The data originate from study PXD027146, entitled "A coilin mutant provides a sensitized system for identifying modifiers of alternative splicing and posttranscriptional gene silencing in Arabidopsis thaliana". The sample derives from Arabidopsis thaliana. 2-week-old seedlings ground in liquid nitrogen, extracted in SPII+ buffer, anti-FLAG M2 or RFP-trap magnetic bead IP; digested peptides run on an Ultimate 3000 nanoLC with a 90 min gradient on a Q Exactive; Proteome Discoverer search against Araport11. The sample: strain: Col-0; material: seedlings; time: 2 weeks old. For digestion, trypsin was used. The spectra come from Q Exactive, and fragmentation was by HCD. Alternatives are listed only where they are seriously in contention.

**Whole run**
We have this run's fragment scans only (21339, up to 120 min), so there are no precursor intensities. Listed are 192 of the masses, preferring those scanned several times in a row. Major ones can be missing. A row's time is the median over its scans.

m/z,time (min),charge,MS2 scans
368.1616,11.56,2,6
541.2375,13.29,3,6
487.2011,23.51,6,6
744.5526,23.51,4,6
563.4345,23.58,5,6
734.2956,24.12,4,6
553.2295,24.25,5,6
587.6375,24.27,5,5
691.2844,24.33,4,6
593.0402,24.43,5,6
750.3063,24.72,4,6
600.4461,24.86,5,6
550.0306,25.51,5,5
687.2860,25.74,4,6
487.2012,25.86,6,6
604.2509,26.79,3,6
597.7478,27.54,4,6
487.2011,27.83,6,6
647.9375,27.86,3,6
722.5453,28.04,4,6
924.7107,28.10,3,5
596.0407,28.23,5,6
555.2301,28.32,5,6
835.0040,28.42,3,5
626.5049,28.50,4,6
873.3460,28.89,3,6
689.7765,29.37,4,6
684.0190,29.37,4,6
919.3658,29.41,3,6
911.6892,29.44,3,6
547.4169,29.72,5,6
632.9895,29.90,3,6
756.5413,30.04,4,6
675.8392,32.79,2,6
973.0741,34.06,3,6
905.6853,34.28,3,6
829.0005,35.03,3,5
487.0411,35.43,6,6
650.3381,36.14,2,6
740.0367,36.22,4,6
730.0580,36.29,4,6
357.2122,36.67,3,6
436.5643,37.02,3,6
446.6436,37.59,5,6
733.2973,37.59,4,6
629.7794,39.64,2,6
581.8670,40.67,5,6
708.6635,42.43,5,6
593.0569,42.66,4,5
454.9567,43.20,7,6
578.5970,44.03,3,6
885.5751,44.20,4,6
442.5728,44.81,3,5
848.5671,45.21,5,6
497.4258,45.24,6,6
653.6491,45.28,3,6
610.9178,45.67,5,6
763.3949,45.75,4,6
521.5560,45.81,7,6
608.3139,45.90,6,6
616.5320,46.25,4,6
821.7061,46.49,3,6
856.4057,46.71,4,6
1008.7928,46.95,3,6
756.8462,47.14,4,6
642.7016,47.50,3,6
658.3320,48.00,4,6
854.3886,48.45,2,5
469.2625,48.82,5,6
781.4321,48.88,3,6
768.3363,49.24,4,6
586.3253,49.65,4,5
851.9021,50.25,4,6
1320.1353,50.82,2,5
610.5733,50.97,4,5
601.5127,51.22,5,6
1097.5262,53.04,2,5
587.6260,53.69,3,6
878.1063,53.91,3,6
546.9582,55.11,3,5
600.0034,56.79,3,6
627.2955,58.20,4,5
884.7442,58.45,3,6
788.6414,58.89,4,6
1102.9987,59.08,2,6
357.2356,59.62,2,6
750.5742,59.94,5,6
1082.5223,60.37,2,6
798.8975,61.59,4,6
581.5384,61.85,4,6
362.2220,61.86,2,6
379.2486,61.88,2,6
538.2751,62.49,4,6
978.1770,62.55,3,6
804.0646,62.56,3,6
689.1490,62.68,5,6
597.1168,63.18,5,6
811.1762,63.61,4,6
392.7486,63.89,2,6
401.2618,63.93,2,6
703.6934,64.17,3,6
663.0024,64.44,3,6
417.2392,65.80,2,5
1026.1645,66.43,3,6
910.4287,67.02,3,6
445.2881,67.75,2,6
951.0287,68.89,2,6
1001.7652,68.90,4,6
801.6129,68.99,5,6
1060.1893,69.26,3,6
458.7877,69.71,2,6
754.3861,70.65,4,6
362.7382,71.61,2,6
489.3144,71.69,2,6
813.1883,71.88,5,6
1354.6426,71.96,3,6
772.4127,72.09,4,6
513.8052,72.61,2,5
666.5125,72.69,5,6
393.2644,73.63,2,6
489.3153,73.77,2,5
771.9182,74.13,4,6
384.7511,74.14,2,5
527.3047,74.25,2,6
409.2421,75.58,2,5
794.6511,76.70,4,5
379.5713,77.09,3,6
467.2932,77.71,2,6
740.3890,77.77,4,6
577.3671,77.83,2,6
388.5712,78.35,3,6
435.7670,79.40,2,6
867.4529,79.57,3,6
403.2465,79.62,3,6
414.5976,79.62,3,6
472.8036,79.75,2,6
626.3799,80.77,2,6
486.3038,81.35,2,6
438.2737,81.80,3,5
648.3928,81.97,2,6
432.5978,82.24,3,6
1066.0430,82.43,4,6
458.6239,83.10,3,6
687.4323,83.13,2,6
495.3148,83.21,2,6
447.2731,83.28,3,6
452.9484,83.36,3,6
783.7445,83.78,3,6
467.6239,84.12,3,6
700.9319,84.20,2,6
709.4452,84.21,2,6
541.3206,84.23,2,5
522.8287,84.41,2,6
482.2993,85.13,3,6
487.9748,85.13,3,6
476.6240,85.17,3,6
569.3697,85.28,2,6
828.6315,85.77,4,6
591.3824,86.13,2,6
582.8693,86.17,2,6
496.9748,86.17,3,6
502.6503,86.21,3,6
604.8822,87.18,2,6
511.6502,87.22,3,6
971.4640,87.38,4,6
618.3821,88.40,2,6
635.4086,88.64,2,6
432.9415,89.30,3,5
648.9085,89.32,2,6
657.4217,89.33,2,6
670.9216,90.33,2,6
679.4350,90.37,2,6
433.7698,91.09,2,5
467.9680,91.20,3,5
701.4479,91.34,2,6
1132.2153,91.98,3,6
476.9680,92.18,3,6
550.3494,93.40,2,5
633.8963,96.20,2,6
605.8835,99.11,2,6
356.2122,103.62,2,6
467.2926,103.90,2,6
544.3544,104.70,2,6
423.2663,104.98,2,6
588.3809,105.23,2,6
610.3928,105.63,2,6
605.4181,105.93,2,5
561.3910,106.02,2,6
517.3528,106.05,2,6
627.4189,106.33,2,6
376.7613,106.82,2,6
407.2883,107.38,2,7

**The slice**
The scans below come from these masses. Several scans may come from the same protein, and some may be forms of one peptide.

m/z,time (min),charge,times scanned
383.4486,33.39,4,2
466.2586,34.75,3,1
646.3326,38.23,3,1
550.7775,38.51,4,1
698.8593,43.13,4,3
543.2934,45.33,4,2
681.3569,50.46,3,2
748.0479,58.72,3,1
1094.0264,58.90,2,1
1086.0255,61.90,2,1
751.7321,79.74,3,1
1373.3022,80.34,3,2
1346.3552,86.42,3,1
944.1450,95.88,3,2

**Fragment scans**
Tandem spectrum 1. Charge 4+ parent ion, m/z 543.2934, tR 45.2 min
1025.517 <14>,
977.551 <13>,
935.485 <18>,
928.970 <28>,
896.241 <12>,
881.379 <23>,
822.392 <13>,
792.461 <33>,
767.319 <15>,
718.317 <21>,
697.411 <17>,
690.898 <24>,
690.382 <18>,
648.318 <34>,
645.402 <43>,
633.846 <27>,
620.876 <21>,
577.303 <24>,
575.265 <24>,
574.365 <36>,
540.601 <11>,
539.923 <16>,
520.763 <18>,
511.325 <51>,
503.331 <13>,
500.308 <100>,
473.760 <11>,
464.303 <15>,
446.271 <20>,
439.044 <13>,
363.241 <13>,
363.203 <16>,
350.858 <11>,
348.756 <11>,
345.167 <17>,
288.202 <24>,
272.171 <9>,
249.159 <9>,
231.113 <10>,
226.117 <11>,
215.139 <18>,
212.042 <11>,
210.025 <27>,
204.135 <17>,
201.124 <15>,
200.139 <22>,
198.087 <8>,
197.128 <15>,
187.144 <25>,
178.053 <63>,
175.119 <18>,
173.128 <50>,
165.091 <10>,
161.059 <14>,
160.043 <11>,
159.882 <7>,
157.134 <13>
Interpreted peaks: 503.331: y4; 574.365: y5 +A; 645.402: y6 +A; 792.461: y7 +F; 977.551: y9 +GQ; 928.970: y17(2+); 215.139: b2 +IT; 197.128: b2-H2O; 187.144: a2
Candidate sequences:
* ITVSGYDKSEIGQFAATVRK | probable, 90%
Source protein: Large ribosomal subunit protein uL6c (RPL6, O23049)

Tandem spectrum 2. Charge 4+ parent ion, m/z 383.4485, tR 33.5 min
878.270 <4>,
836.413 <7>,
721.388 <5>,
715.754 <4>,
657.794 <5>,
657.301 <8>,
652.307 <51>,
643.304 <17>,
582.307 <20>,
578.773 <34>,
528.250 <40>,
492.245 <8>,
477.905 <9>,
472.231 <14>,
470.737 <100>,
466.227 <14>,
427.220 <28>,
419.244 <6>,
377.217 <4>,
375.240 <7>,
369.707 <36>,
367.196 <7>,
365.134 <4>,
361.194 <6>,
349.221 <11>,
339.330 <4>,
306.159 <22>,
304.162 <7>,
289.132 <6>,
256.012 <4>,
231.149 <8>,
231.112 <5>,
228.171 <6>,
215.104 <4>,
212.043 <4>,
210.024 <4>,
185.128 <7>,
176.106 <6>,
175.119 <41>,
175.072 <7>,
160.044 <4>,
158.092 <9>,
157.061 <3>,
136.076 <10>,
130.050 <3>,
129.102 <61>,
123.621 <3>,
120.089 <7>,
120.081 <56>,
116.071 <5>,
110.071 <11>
Interpreted peaks: 175.119: y1 +R; 306.159: y2 +M; 419.244: y3 +I; 582.307: y4 +Y; 369.707: y5(2+) +R; 427.220: y6(2+) +D; 470.737: y7(2+) +S; 528.250: y8(2+) +D; 578.773: y9(2+) +T; 652.307: y10(2+) +F; 477.905: y11(3+) +K; 228.171: b2 +VK; 375.240: b3 +F; 158.092: y1-NH3; 289.132: y2-NH3; 361.194: y5-NH3(2+); 836.413: y6-NH3; 643.304: y10-H2O(2+); 377.217: internal-KFT; 492.245: internal-KFTD; 120.081: Imm-F; 136.076: Imm-Y
Candidate sequences:
* VKFTDSDRYIMR | confident, 99%
Source protein: Small ribosomal subunit protein eS28z/eS28y (RPS28A, Q9SR73)

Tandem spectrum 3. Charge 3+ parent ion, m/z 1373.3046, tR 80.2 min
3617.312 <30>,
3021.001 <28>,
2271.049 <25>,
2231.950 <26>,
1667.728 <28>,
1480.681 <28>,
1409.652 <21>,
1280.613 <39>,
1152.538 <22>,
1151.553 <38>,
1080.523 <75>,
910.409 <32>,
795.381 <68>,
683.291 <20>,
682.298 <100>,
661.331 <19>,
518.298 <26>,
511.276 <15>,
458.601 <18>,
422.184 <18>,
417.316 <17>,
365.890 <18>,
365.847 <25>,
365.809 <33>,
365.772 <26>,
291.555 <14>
Interpreted peaks: 422.184: y3 +SC(cam)R; 682.298: y5 +PY; 795.381: y6 +L; 910.409: y7 +D; 1080.523: y9 +GI; 1151.553: y10 +A; 1280.613: y11 +E; 1409.652: y12 +E; 1480.681: y13 +A
Candidate sequences:
* VKFITPEGELEVEC(cam)DDDVYVLDAAEEAGIDLPYSC(cam)R at M+1 | probable, 90%
Source protein: Ferredoxin-2, chloroplastic (FD2, P16972)

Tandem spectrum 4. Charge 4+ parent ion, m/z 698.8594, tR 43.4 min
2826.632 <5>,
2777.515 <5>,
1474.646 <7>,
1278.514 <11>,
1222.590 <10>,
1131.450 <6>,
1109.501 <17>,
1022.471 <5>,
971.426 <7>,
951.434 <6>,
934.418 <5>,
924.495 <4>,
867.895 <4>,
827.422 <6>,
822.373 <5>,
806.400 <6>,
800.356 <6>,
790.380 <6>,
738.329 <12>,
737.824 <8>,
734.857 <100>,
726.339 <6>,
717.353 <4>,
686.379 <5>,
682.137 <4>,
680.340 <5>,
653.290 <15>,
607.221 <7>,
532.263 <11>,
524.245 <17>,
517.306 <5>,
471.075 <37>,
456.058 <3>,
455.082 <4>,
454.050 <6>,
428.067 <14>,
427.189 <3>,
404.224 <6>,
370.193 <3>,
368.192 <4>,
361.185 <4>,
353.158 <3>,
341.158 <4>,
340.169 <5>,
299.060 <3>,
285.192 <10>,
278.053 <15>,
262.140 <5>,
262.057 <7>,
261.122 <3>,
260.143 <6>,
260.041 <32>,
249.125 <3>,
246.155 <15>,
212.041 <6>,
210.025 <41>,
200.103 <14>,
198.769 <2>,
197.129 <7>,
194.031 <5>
Interpreted peaks: 951.434: y8; 1022.471: y9 +A; 1109.501: y10 +S; 1222.590: y11 +I; 827.422: y22(3+); 200.103: b3 +AAG; 934.418: y8-NH3
Candidate sequences:
* AAGLPSAC(cam)KVNIPYKISASTNC(cam)NTVR | possible, 60%
Source protein: Non-specific lipid-transfer protein 2 (LTP2, Q9S7I3), if the peptide is right

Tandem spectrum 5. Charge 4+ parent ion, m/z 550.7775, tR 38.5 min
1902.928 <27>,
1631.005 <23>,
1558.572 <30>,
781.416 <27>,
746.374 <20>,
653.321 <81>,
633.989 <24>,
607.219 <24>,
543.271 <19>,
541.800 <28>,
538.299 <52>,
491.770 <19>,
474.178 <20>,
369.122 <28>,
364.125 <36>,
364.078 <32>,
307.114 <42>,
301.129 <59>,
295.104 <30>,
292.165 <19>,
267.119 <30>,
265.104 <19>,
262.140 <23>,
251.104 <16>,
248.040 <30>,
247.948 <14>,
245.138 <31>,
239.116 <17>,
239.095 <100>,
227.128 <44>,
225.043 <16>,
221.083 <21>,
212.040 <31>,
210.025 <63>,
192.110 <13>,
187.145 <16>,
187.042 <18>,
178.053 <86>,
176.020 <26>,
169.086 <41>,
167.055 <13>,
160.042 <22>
Interpreted peaks: 538.299: y4; 653.321: y5 +D; 781.416: y6 +K; 541.800: y9(2+) +TSL; 633.989: y17(3+); 301.129: b2 +YH
Candidate sequences:
* YHSTKSGDELTSLKDYVTR | probable, 90%
Source protein: Heat shock protein 90-2 (HSP90-2, P55737) (or a close relative)

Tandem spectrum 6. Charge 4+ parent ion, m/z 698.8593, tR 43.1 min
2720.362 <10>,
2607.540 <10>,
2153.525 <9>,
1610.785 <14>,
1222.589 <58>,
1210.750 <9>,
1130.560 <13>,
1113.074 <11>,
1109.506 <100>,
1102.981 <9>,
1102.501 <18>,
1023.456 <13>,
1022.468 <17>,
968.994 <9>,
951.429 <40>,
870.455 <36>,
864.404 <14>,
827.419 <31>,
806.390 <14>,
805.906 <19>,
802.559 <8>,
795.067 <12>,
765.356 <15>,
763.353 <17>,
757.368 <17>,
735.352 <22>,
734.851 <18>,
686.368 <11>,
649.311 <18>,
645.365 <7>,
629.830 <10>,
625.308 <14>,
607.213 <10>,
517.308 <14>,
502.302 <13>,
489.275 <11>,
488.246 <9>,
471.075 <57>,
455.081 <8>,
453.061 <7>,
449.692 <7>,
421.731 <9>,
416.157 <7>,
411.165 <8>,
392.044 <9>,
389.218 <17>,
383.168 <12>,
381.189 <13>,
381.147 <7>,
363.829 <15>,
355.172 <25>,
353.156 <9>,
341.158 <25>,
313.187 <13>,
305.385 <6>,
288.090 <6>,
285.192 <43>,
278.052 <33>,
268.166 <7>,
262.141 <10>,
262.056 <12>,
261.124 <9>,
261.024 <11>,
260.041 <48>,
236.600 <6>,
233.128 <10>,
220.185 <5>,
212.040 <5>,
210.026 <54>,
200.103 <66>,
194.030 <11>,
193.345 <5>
Interpreted peaks: 489.275: y4; 649.311: y5 +C(cam); 763.353: y6 +N; 864.404: y7 +T; 951.429: y8 +S; 1022.468: y9 +A; 1109.506: y10 +S; 1222.589: y11 +I; 757.368: y13(2+) +YK; 1610.785: y14 +P; 805.906: y14(2+); 968.994: y17(2+) +VNI; 1113.074: y19(2+) +C(cam)K; 795.067: y21(3+) +SA; 827.419: y22(3+) +P; 200.103: b3 +AAG; 313.187: b4 +L; 285.192: a4; 268.166: internal-GLP; 389.218: internal-PYK; 416.157: internal-PSAC(cam); 502.302: internal-IPYK
Candidate sequences:
* AAGLPSAC(cam)KVNIPYKISASTNC(cam)NTVR | confident, 99%
Source protein: Non-specific lipid-transfer protein 2 (LTP2, Q9S7I3)

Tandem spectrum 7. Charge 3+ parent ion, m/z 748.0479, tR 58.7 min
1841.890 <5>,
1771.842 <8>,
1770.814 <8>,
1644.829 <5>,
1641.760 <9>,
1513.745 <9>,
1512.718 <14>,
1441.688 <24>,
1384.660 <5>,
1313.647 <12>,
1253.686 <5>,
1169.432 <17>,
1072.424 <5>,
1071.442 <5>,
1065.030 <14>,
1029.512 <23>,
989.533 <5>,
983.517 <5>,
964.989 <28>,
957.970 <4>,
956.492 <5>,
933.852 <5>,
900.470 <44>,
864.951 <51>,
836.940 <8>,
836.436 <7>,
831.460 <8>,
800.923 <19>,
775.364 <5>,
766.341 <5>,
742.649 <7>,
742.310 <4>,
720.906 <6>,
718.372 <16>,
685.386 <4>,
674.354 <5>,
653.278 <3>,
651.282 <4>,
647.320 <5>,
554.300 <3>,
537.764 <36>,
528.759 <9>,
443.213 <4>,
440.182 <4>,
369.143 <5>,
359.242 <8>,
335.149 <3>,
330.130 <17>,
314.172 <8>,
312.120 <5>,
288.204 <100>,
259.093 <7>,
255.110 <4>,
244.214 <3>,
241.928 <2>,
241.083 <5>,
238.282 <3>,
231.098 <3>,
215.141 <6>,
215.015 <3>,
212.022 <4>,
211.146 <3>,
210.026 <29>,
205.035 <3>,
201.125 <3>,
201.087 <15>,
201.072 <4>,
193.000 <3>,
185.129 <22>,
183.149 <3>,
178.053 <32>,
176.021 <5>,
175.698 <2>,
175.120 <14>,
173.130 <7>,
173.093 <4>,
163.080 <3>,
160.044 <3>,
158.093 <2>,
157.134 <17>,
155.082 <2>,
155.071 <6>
Interpreted peaks: 175.120: y1 +R; 288.204: y2 +I; 685.386: y12(2+); 720.906: y13(2+) +A; 800.923: y14(2+) +C(cam); 836.436: y15(2+) +A; 864.951: y16(2+) +G; 900.470: y17(2+) +A; 964.989: y18(2+) +E; 1029.512: y19(2+) +E; 1065.030: y20(2+) +A; 185.129: b2 +IA; 314.172: b3 +E; 443.213: b4 +E; 158.093: y1-NH3; 554.300: y5-NH3; 157.134: a2; 173.093: internal-AE-CO; 201.087: internal-AE; 231.098: internal-EE-CO; 241.083: internal-EE-H2O; 259.093: internal-EE; 312.120: internal-AEE-H2O; 330.130: internal-AEE; 836.940: y15(2+) M+1
Candidate sequences:
* IAEEAGAC(cam)AVMALERVPADIR | confident, 99%
Source protein: Pyridoxal 5'-phosphate synthase subunit PDX1.1 (PDX11, O80448) (or a close relative)

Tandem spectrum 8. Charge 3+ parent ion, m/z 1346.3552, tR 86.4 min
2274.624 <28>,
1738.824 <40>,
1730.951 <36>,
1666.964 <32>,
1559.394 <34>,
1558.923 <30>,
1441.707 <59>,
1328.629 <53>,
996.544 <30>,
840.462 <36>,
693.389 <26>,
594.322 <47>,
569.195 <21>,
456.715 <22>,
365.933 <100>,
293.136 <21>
Interpreted peaks: 594.322: y6; 693.389: y7 +V; 840.462: y8 +F; 996.544: y10 +GV; 1328.629: y13 +GC(cam)D; 1441.707: y14 +L
Candidate sequences:
* ELGRLPVVQFAAGGVATPADAALMMQLGC(cam)DGVFVGSGVFK at M+1 | possible, 60%
Source protein: Pyridoxal 5'-phosphate synthase subunit PDX1.1 (PDX11, O80448), if the peptide is right

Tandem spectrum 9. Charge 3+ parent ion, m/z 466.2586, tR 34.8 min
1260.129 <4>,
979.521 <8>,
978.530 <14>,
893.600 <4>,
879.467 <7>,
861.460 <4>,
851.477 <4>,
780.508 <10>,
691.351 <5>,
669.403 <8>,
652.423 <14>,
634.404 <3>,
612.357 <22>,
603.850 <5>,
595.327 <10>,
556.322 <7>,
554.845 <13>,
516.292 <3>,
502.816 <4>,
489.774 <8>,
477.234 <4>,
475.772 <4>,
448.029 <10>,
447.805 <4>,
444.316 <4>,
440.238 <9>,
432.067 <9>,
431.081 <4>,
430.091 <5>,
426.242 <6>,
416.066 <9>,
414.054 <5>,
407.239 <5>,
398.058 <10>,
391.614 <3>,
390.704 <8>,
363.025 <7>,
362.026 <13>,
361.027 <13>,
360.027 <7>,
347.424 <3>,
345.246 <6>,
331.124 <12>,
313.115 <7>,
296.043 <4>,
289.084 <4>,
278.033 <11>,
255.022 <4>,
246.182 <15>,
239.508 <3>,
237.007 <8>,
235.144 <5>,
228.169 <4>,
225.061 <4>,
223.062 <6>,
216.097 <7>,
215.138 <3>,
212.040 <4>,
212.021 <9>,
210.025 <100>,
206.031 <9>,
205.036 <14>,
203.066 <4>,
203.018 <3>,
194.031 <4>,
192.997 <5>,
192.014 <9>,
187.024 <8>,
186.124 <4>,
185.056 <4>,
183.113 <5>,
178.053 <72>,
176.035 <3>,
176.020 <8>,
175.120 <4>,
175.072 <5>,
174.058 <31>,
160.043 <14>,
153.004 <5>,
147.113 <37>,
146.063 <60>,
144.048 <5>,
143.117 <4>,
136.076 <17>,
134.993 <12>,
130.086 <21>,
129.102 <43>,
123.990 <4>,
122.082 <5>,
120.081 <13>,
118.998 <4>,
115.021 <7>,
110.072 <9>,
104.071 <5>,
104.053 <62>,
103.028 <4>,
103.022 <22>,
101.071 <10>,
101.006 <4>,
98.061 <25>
Interpreted peaks: 147.113: y1 +K; 246.182: y2 +V; 345.246: y3 +V; 444.316: y4 +V; 652.423: y6 +HA; 780.508: y7 +K; 893.600: y8 +I; 554.845: y10(2+) +SQ; 612.357: y11(2+) +D; 174.058: b1 +(ac)-M; 289.084: b2 +D; 477.234: b8(2+); 129.102: y1-H2O; 130.086: y1-NH3; 228.169: y2-H2O; 502.816: y9-NH3(2+); 603.850: y11-NH3(2+); 146.063: a1; 313.115: internal-DSQ-H2O; 331.124: internal-DSQ; 407.239: internal-HAVV; 101.071: Imm-Q; 104.053: Imm-M; 110.072: Imm-H
Candidate sequences:
* (ac)-MDSQIKHAVVVK | confident, 99%
Source protein: Small ribosomal subunit protein eS28z/eS28y (RPS28A, Q9SR73) (or a close relative)

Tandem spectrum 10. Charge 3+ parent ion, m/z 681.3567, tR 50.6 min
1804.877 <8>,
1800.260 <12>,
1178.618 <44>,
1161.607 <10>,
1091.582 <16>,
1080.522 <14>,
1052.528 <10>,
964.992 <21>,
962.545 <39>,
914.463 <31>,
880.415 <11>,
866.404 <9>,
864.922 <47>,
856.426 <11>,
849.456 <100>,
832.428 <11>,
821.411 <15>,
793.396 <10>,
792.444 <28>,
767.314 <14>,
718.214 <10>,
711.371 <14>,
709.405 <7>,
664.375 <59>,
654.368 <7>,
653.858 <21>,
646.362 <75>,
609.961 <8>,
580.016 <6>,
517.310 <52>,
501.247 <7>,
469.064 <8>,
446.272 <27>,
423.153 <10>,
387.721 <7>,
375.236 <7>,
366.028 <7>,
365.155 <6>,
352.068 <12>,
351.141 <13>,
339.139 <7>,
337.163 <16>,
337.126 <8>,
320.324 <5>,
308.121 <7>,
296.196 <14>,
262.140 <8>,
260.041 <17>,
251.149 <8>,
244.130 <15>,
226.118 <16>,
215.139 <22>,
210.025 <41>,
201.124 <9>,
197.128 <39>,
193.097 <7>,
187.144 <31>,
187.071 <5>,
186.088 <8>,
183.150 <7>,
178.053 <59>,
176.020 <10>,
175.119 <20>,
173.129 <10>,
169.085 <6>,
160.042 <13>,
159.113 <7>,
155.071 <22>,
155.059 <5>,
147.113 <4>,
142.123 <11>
Against scan 1, this peptide measures about 128.10 Da lighter. Shared peaks include that scan's b2. Moved by the same mass: that scan's y4 to 375.236 (y3 here), y5 to 446.272 (y4 here), y6 to 517.310 (y5 here), y7 to 664.375 (y6 here), y9 to 849.456 (y8 here).
Interpreted peaks: 175.119: y1 +R; 375.236: y3 +TV; 446.272: y4 +A; 517.310: y5 +A; 664.375: y6 +F; 792.444: y7 +Q; 849.456: y8 +G; 962.545: y9 +I; 1091.582: y10 +E; 1178.618: y11 +S; 653.858: y12(2+) +K; 711.371: y13(2+) +D; 821.411: y15(2+) +GY; 864.922: y16(2+) +S; 914.463: y17(2+) +V; 964.992: y18(2+) +T; 215.139: b2 +IT; 1080.522: b10; 646.362: y6-H2O; 387.721: y7-H2O(2+); 832.428: y8-NH3; 1161.607: y11-NH3; 856.426: y16-NH3(2+); 197.128: b2-H2O; 296.196: b3-H2O; 187.144: a2; 1052.528: a10; 173.129: internal-TV-CO; 186.088: internal-GQ; 201.124: internal-TV; 244.130: internal-DK; 423.153: internal-SGYD
Candidate sequences:
* ITVSGYDKSEIGQFAATVR | confident, 99%
Source protein: Large ribosomal subunit protein uL6c (RPL6, O23049)

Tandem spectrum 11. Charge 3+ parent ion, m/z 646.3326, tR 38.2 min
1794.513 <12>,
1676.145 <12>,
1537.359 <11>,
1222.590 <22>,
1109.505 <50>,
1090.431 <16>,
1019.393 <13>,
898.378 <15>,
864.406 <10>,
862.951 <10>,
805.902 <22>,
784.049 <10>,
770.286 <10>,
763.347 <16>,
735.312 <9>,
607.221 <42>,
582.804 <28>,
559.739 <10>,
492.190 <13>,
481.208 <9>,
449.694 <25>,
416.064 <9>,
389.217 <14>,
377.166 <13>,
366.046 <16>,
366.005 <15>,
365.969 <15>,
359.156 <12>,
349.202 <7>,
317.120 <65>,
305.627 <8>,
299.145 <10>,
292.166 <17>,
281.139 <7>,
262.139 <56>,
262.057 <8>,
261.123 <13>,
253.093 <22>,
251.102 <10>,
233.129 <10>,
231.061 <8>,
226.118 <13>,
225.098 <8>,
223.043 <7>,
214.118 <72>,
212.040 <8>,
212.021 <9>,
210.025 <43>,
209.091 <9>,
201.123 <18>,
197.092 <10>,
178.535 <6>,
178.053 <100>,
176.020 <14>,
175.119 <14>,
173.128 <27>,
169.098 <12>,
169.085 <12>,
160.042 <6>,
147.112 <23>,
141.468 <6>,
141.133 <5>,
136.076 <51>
Relative to scan 6, this peptide measures about 855.43 Da lighter. Recurring here: scan 6's y6, y7, y10, y11 and y14(2+).
Interpreted peaks: 175.119: y1 +R; 763.347: y6; 864.406: y7 +T; 1109.505: y10 +SAS; 1222.590: y11 +I; 805.902: y14(2+) +PYK; 214.118: b2 +VN; 197.092: b2-NH3; 349.202: b6-H2O(2+); 389.217: internal-PYK; 136.076: Imm-Y
Candidate sequences:
* VNIPYKISASTNC(cam)NTVR | probable, 90%
Source protein: Non-specific lipid-transfer protein 2 (LTP2, Q9S7I3)

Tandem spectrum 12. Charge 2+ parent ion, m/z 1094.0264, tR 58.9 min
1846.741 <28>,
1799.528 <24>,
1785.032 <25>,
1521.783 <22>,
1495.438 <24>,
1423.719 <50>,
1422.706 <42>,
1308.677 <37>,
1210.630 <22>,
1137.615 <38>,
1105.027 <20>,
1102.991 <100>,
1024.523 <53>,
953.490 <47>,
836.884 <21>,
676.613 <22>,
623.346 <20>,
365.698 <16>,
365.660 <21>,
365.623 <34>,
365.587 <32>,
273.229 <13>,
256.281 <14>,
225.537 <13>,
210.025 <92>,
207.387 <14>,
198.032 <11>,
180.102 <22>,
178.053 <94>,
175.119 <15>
Interpreted peaks: 175.119: y1 +R; 623.346: y5; 953.490: y8 +GC(cam)I; 1024.523: y9 +A; 1137.615: y10 +L; 1308.677: y12 +GN; 1422.706: y13 +N; 1521.783: y14 +V; 1423.719: y13 M+1
Candidate sequences:
* LM(ox)SC(cam)GTVNGNLAGC(cam)IAYLTR | probable, 90%
Source protein: Non-specific lipid-transfer protein 2 (LTP2, Q9S7I3)

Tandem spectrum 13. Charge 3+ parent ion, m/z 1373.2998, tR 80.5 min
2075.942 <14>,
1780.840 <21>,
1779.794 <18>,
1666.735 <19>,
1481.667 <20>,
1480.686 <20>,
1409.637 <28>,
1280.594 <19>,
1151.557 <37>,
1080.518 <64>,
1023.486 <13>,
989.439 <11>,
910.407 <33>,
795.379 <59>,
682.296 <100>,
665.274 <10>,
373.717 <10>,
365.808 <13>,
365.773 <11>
Interpreted peaks: 682.296: y5; 795.379: y6 +L; 910.407: y7 +D; 1023.486: y8 +I; 1080.518: y9 +G; 1151.557: y10 +A; 1280.594: y11 +E; 1409.637: y12 +E; 1480.686: y13 +A; 1666.735: y15 +DA; 1779.794: y16 +L; 2075.942: b18; 665.274: y5-NH3
Candidate sequences:
* VKFITPEGELEVEC(cam)DDDVYVLDAAEEAGIDLPYSC(cam)R at M+1 | probable, 90%
Source protein: Ferredoxin-2, chloroplastic (FD2, P16972)

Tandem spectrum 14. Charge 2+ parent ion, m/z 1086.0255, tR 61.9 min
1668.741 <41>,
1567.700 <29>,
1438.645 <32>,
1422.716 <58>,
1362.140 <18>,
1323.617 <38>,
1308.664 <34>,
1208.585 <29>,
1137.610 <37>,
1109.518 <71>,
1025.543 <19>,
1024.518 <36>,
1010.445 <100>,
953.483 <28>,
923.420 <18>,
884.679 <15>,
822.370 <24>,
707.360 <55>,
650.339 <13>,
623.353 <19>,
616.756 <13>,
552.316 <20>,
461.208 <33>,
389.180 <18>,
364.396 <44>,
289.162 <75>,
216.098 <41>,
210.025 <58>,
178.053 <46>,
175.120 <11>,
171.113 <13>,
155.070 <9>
Compared with scan 12, the neutral mass is about 16.00 Da lighter. Recurring here: that scan's y1, y5, y8, y9, y10, y12 and y13.
Interpreted peaks: 175.120: y1 +R; 552.316: y4 +YLT; 623.353: y5 +A; 953.483: y8 +GC(cam)I; 1024.518: y9 +A; 1137.610: y10 +L; 1308.664: y12 +GN; 1422.716: y13 +N
Candidate sequences:
* LMSC(cam)GTVNGNLAGC(cam)IAYLTR | probable, 90%
Source protein: Non-specific lipid-transfer protein 2 (LTP2, Q9S7I3)

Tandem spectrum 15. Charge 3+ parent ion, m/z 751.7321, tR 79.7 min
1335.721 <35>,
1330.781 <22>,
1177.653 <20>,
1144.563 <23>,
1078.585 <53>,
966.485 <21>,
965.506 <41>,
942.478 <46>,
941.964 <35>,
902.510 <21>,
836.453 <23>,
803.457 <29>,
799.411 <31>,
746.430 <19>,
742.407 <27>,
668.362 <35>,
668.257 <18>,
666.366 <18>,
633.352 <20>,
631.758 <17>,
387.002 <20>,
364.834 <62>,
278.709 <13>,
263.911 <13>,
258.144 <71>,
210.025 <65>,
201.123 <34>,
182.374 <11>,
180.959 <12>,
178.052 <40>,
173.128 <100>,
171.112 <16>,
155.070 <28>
Interpreted peaks: 836.453: y7; 965.506: y8 +E; 1078.585: y9 +I; 1177.653: y10 +V; 1335.721: y12 +SA; 668.362: y12(2+); 799.411: y14(2+) +DF; 941.964: y17(2+) +GDL; 201.123: b2 +SL; 258.144: b3 +G; 173.128: a2; 171.112: internal-LG
Candidate sequences:
* SLGLGDLDFSAVIEAVKFSRE | confident, 99%
Source protein: Glyoxylate/succinic semialdehyde reductase 1 (GLYR1, Q9LSV0)

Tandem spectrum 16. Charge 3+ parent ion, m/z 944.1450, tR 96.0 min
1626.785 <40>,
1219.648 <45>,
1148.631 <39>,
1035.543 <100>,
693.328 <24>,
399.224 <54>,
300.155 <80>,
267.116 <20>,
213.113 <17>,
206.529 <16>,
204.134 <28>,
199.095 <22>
Interpreted peaks: 204.134: y2 +GK; 1035.543: y9; 1148.631: y10 +I; 1219.648: y11 +A; 1626.785: y14 +DEY; 300.155: b3 +GIE; 399.224: b4 +V
Candidate sequences:
* GIEVLYMVDAIDEYAIGQLKEFEGK | probable, 90%
Source protein: Heat shock protein 90-2 (HSP90-2, P55737) (or a close relative)

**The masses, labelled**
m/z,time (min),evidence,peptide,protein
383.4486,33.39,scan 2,VKFTDSDRYIMR,RPS28A
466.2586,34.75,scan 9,(ac)-MDSQIKHAVVVK,RPS28A (or a close relative)
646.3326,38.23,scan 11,VNIPYKISASTNC(cam)NTVR,LTP2
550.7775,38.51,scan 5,YHSTKSGDELTSLKDYVTR,HSP90-2 (or a close relative)
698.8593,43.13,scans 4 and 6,AAGLPSAC(cam)KVNIPYKISASTNC(cam)NTVR,LTP2
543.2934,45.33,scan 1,ITVSGYDKSEIGQFAATVRK,RPL6
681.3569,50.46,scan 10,ITVSGYDKSEIGQFAATVR,RPL6
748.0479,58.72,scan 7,IAEEAGAC(cam)AVMALERVPADIR,PDX11 (or a close relative)
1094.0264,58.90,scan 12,LM(ox)SC(cam)GTVNGNLAGC(cam)IAYLTR,LTP2
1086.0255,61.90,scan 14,LMSC(cam)GTVNGNLAGC(cam)IAYLTR,LTP2
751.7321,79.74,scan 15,SLGLGDLDFSAVIEAVKFSRE,GLYR1
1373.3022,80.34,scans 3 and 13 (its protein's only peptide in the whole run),VKFITPEGELEVEC(cam)DDDVYVLDAAEEAGIDLPYSC(cam)R at M+1,FD2 (rests on one peptide)
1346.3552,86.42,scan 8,ELGRLPVVQFAAGGVATPADAALMMQLGC(cam)DGVFVGSGVFK at M+1 (uncertain),"PDX11, if the peptide is right"
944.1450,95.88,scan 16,GIEVLYMVDAIDEYAIGQLKEFEGK,HSP90-2 (or a close relative)

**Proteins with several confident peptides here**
- Scans 1 and 10: 2 peptides of Large ribosomal subunit protein uL6c (RPL6, O23049). These scans cover residues 174-193 of its 223 residues.
- Scans 2 and 9: 2 peptides of Small ribosomal subunit protein eS28z/eS28y (RPS28A, Q9SR73). These scans cover residues 1-12 and 28-39 of its 64 residues. 1 of the peptides could also come from a close relative.
- Scans 5 and 16: 2 peptides of Heat shock protein 90-2 (HSP90-2, P55737). These scans cover residues 436-454 and 486-510 of its 699 residues. Each could also come from a close relative.
- Scans 6, 11, 12 and 14: 3 peptides of Non-specific lipid-transfer protein 2 (LTP2, Q9S7I3). These scans cover residues 26-45 and 93-118 of its 118 residues. Scan 4 may belong here too.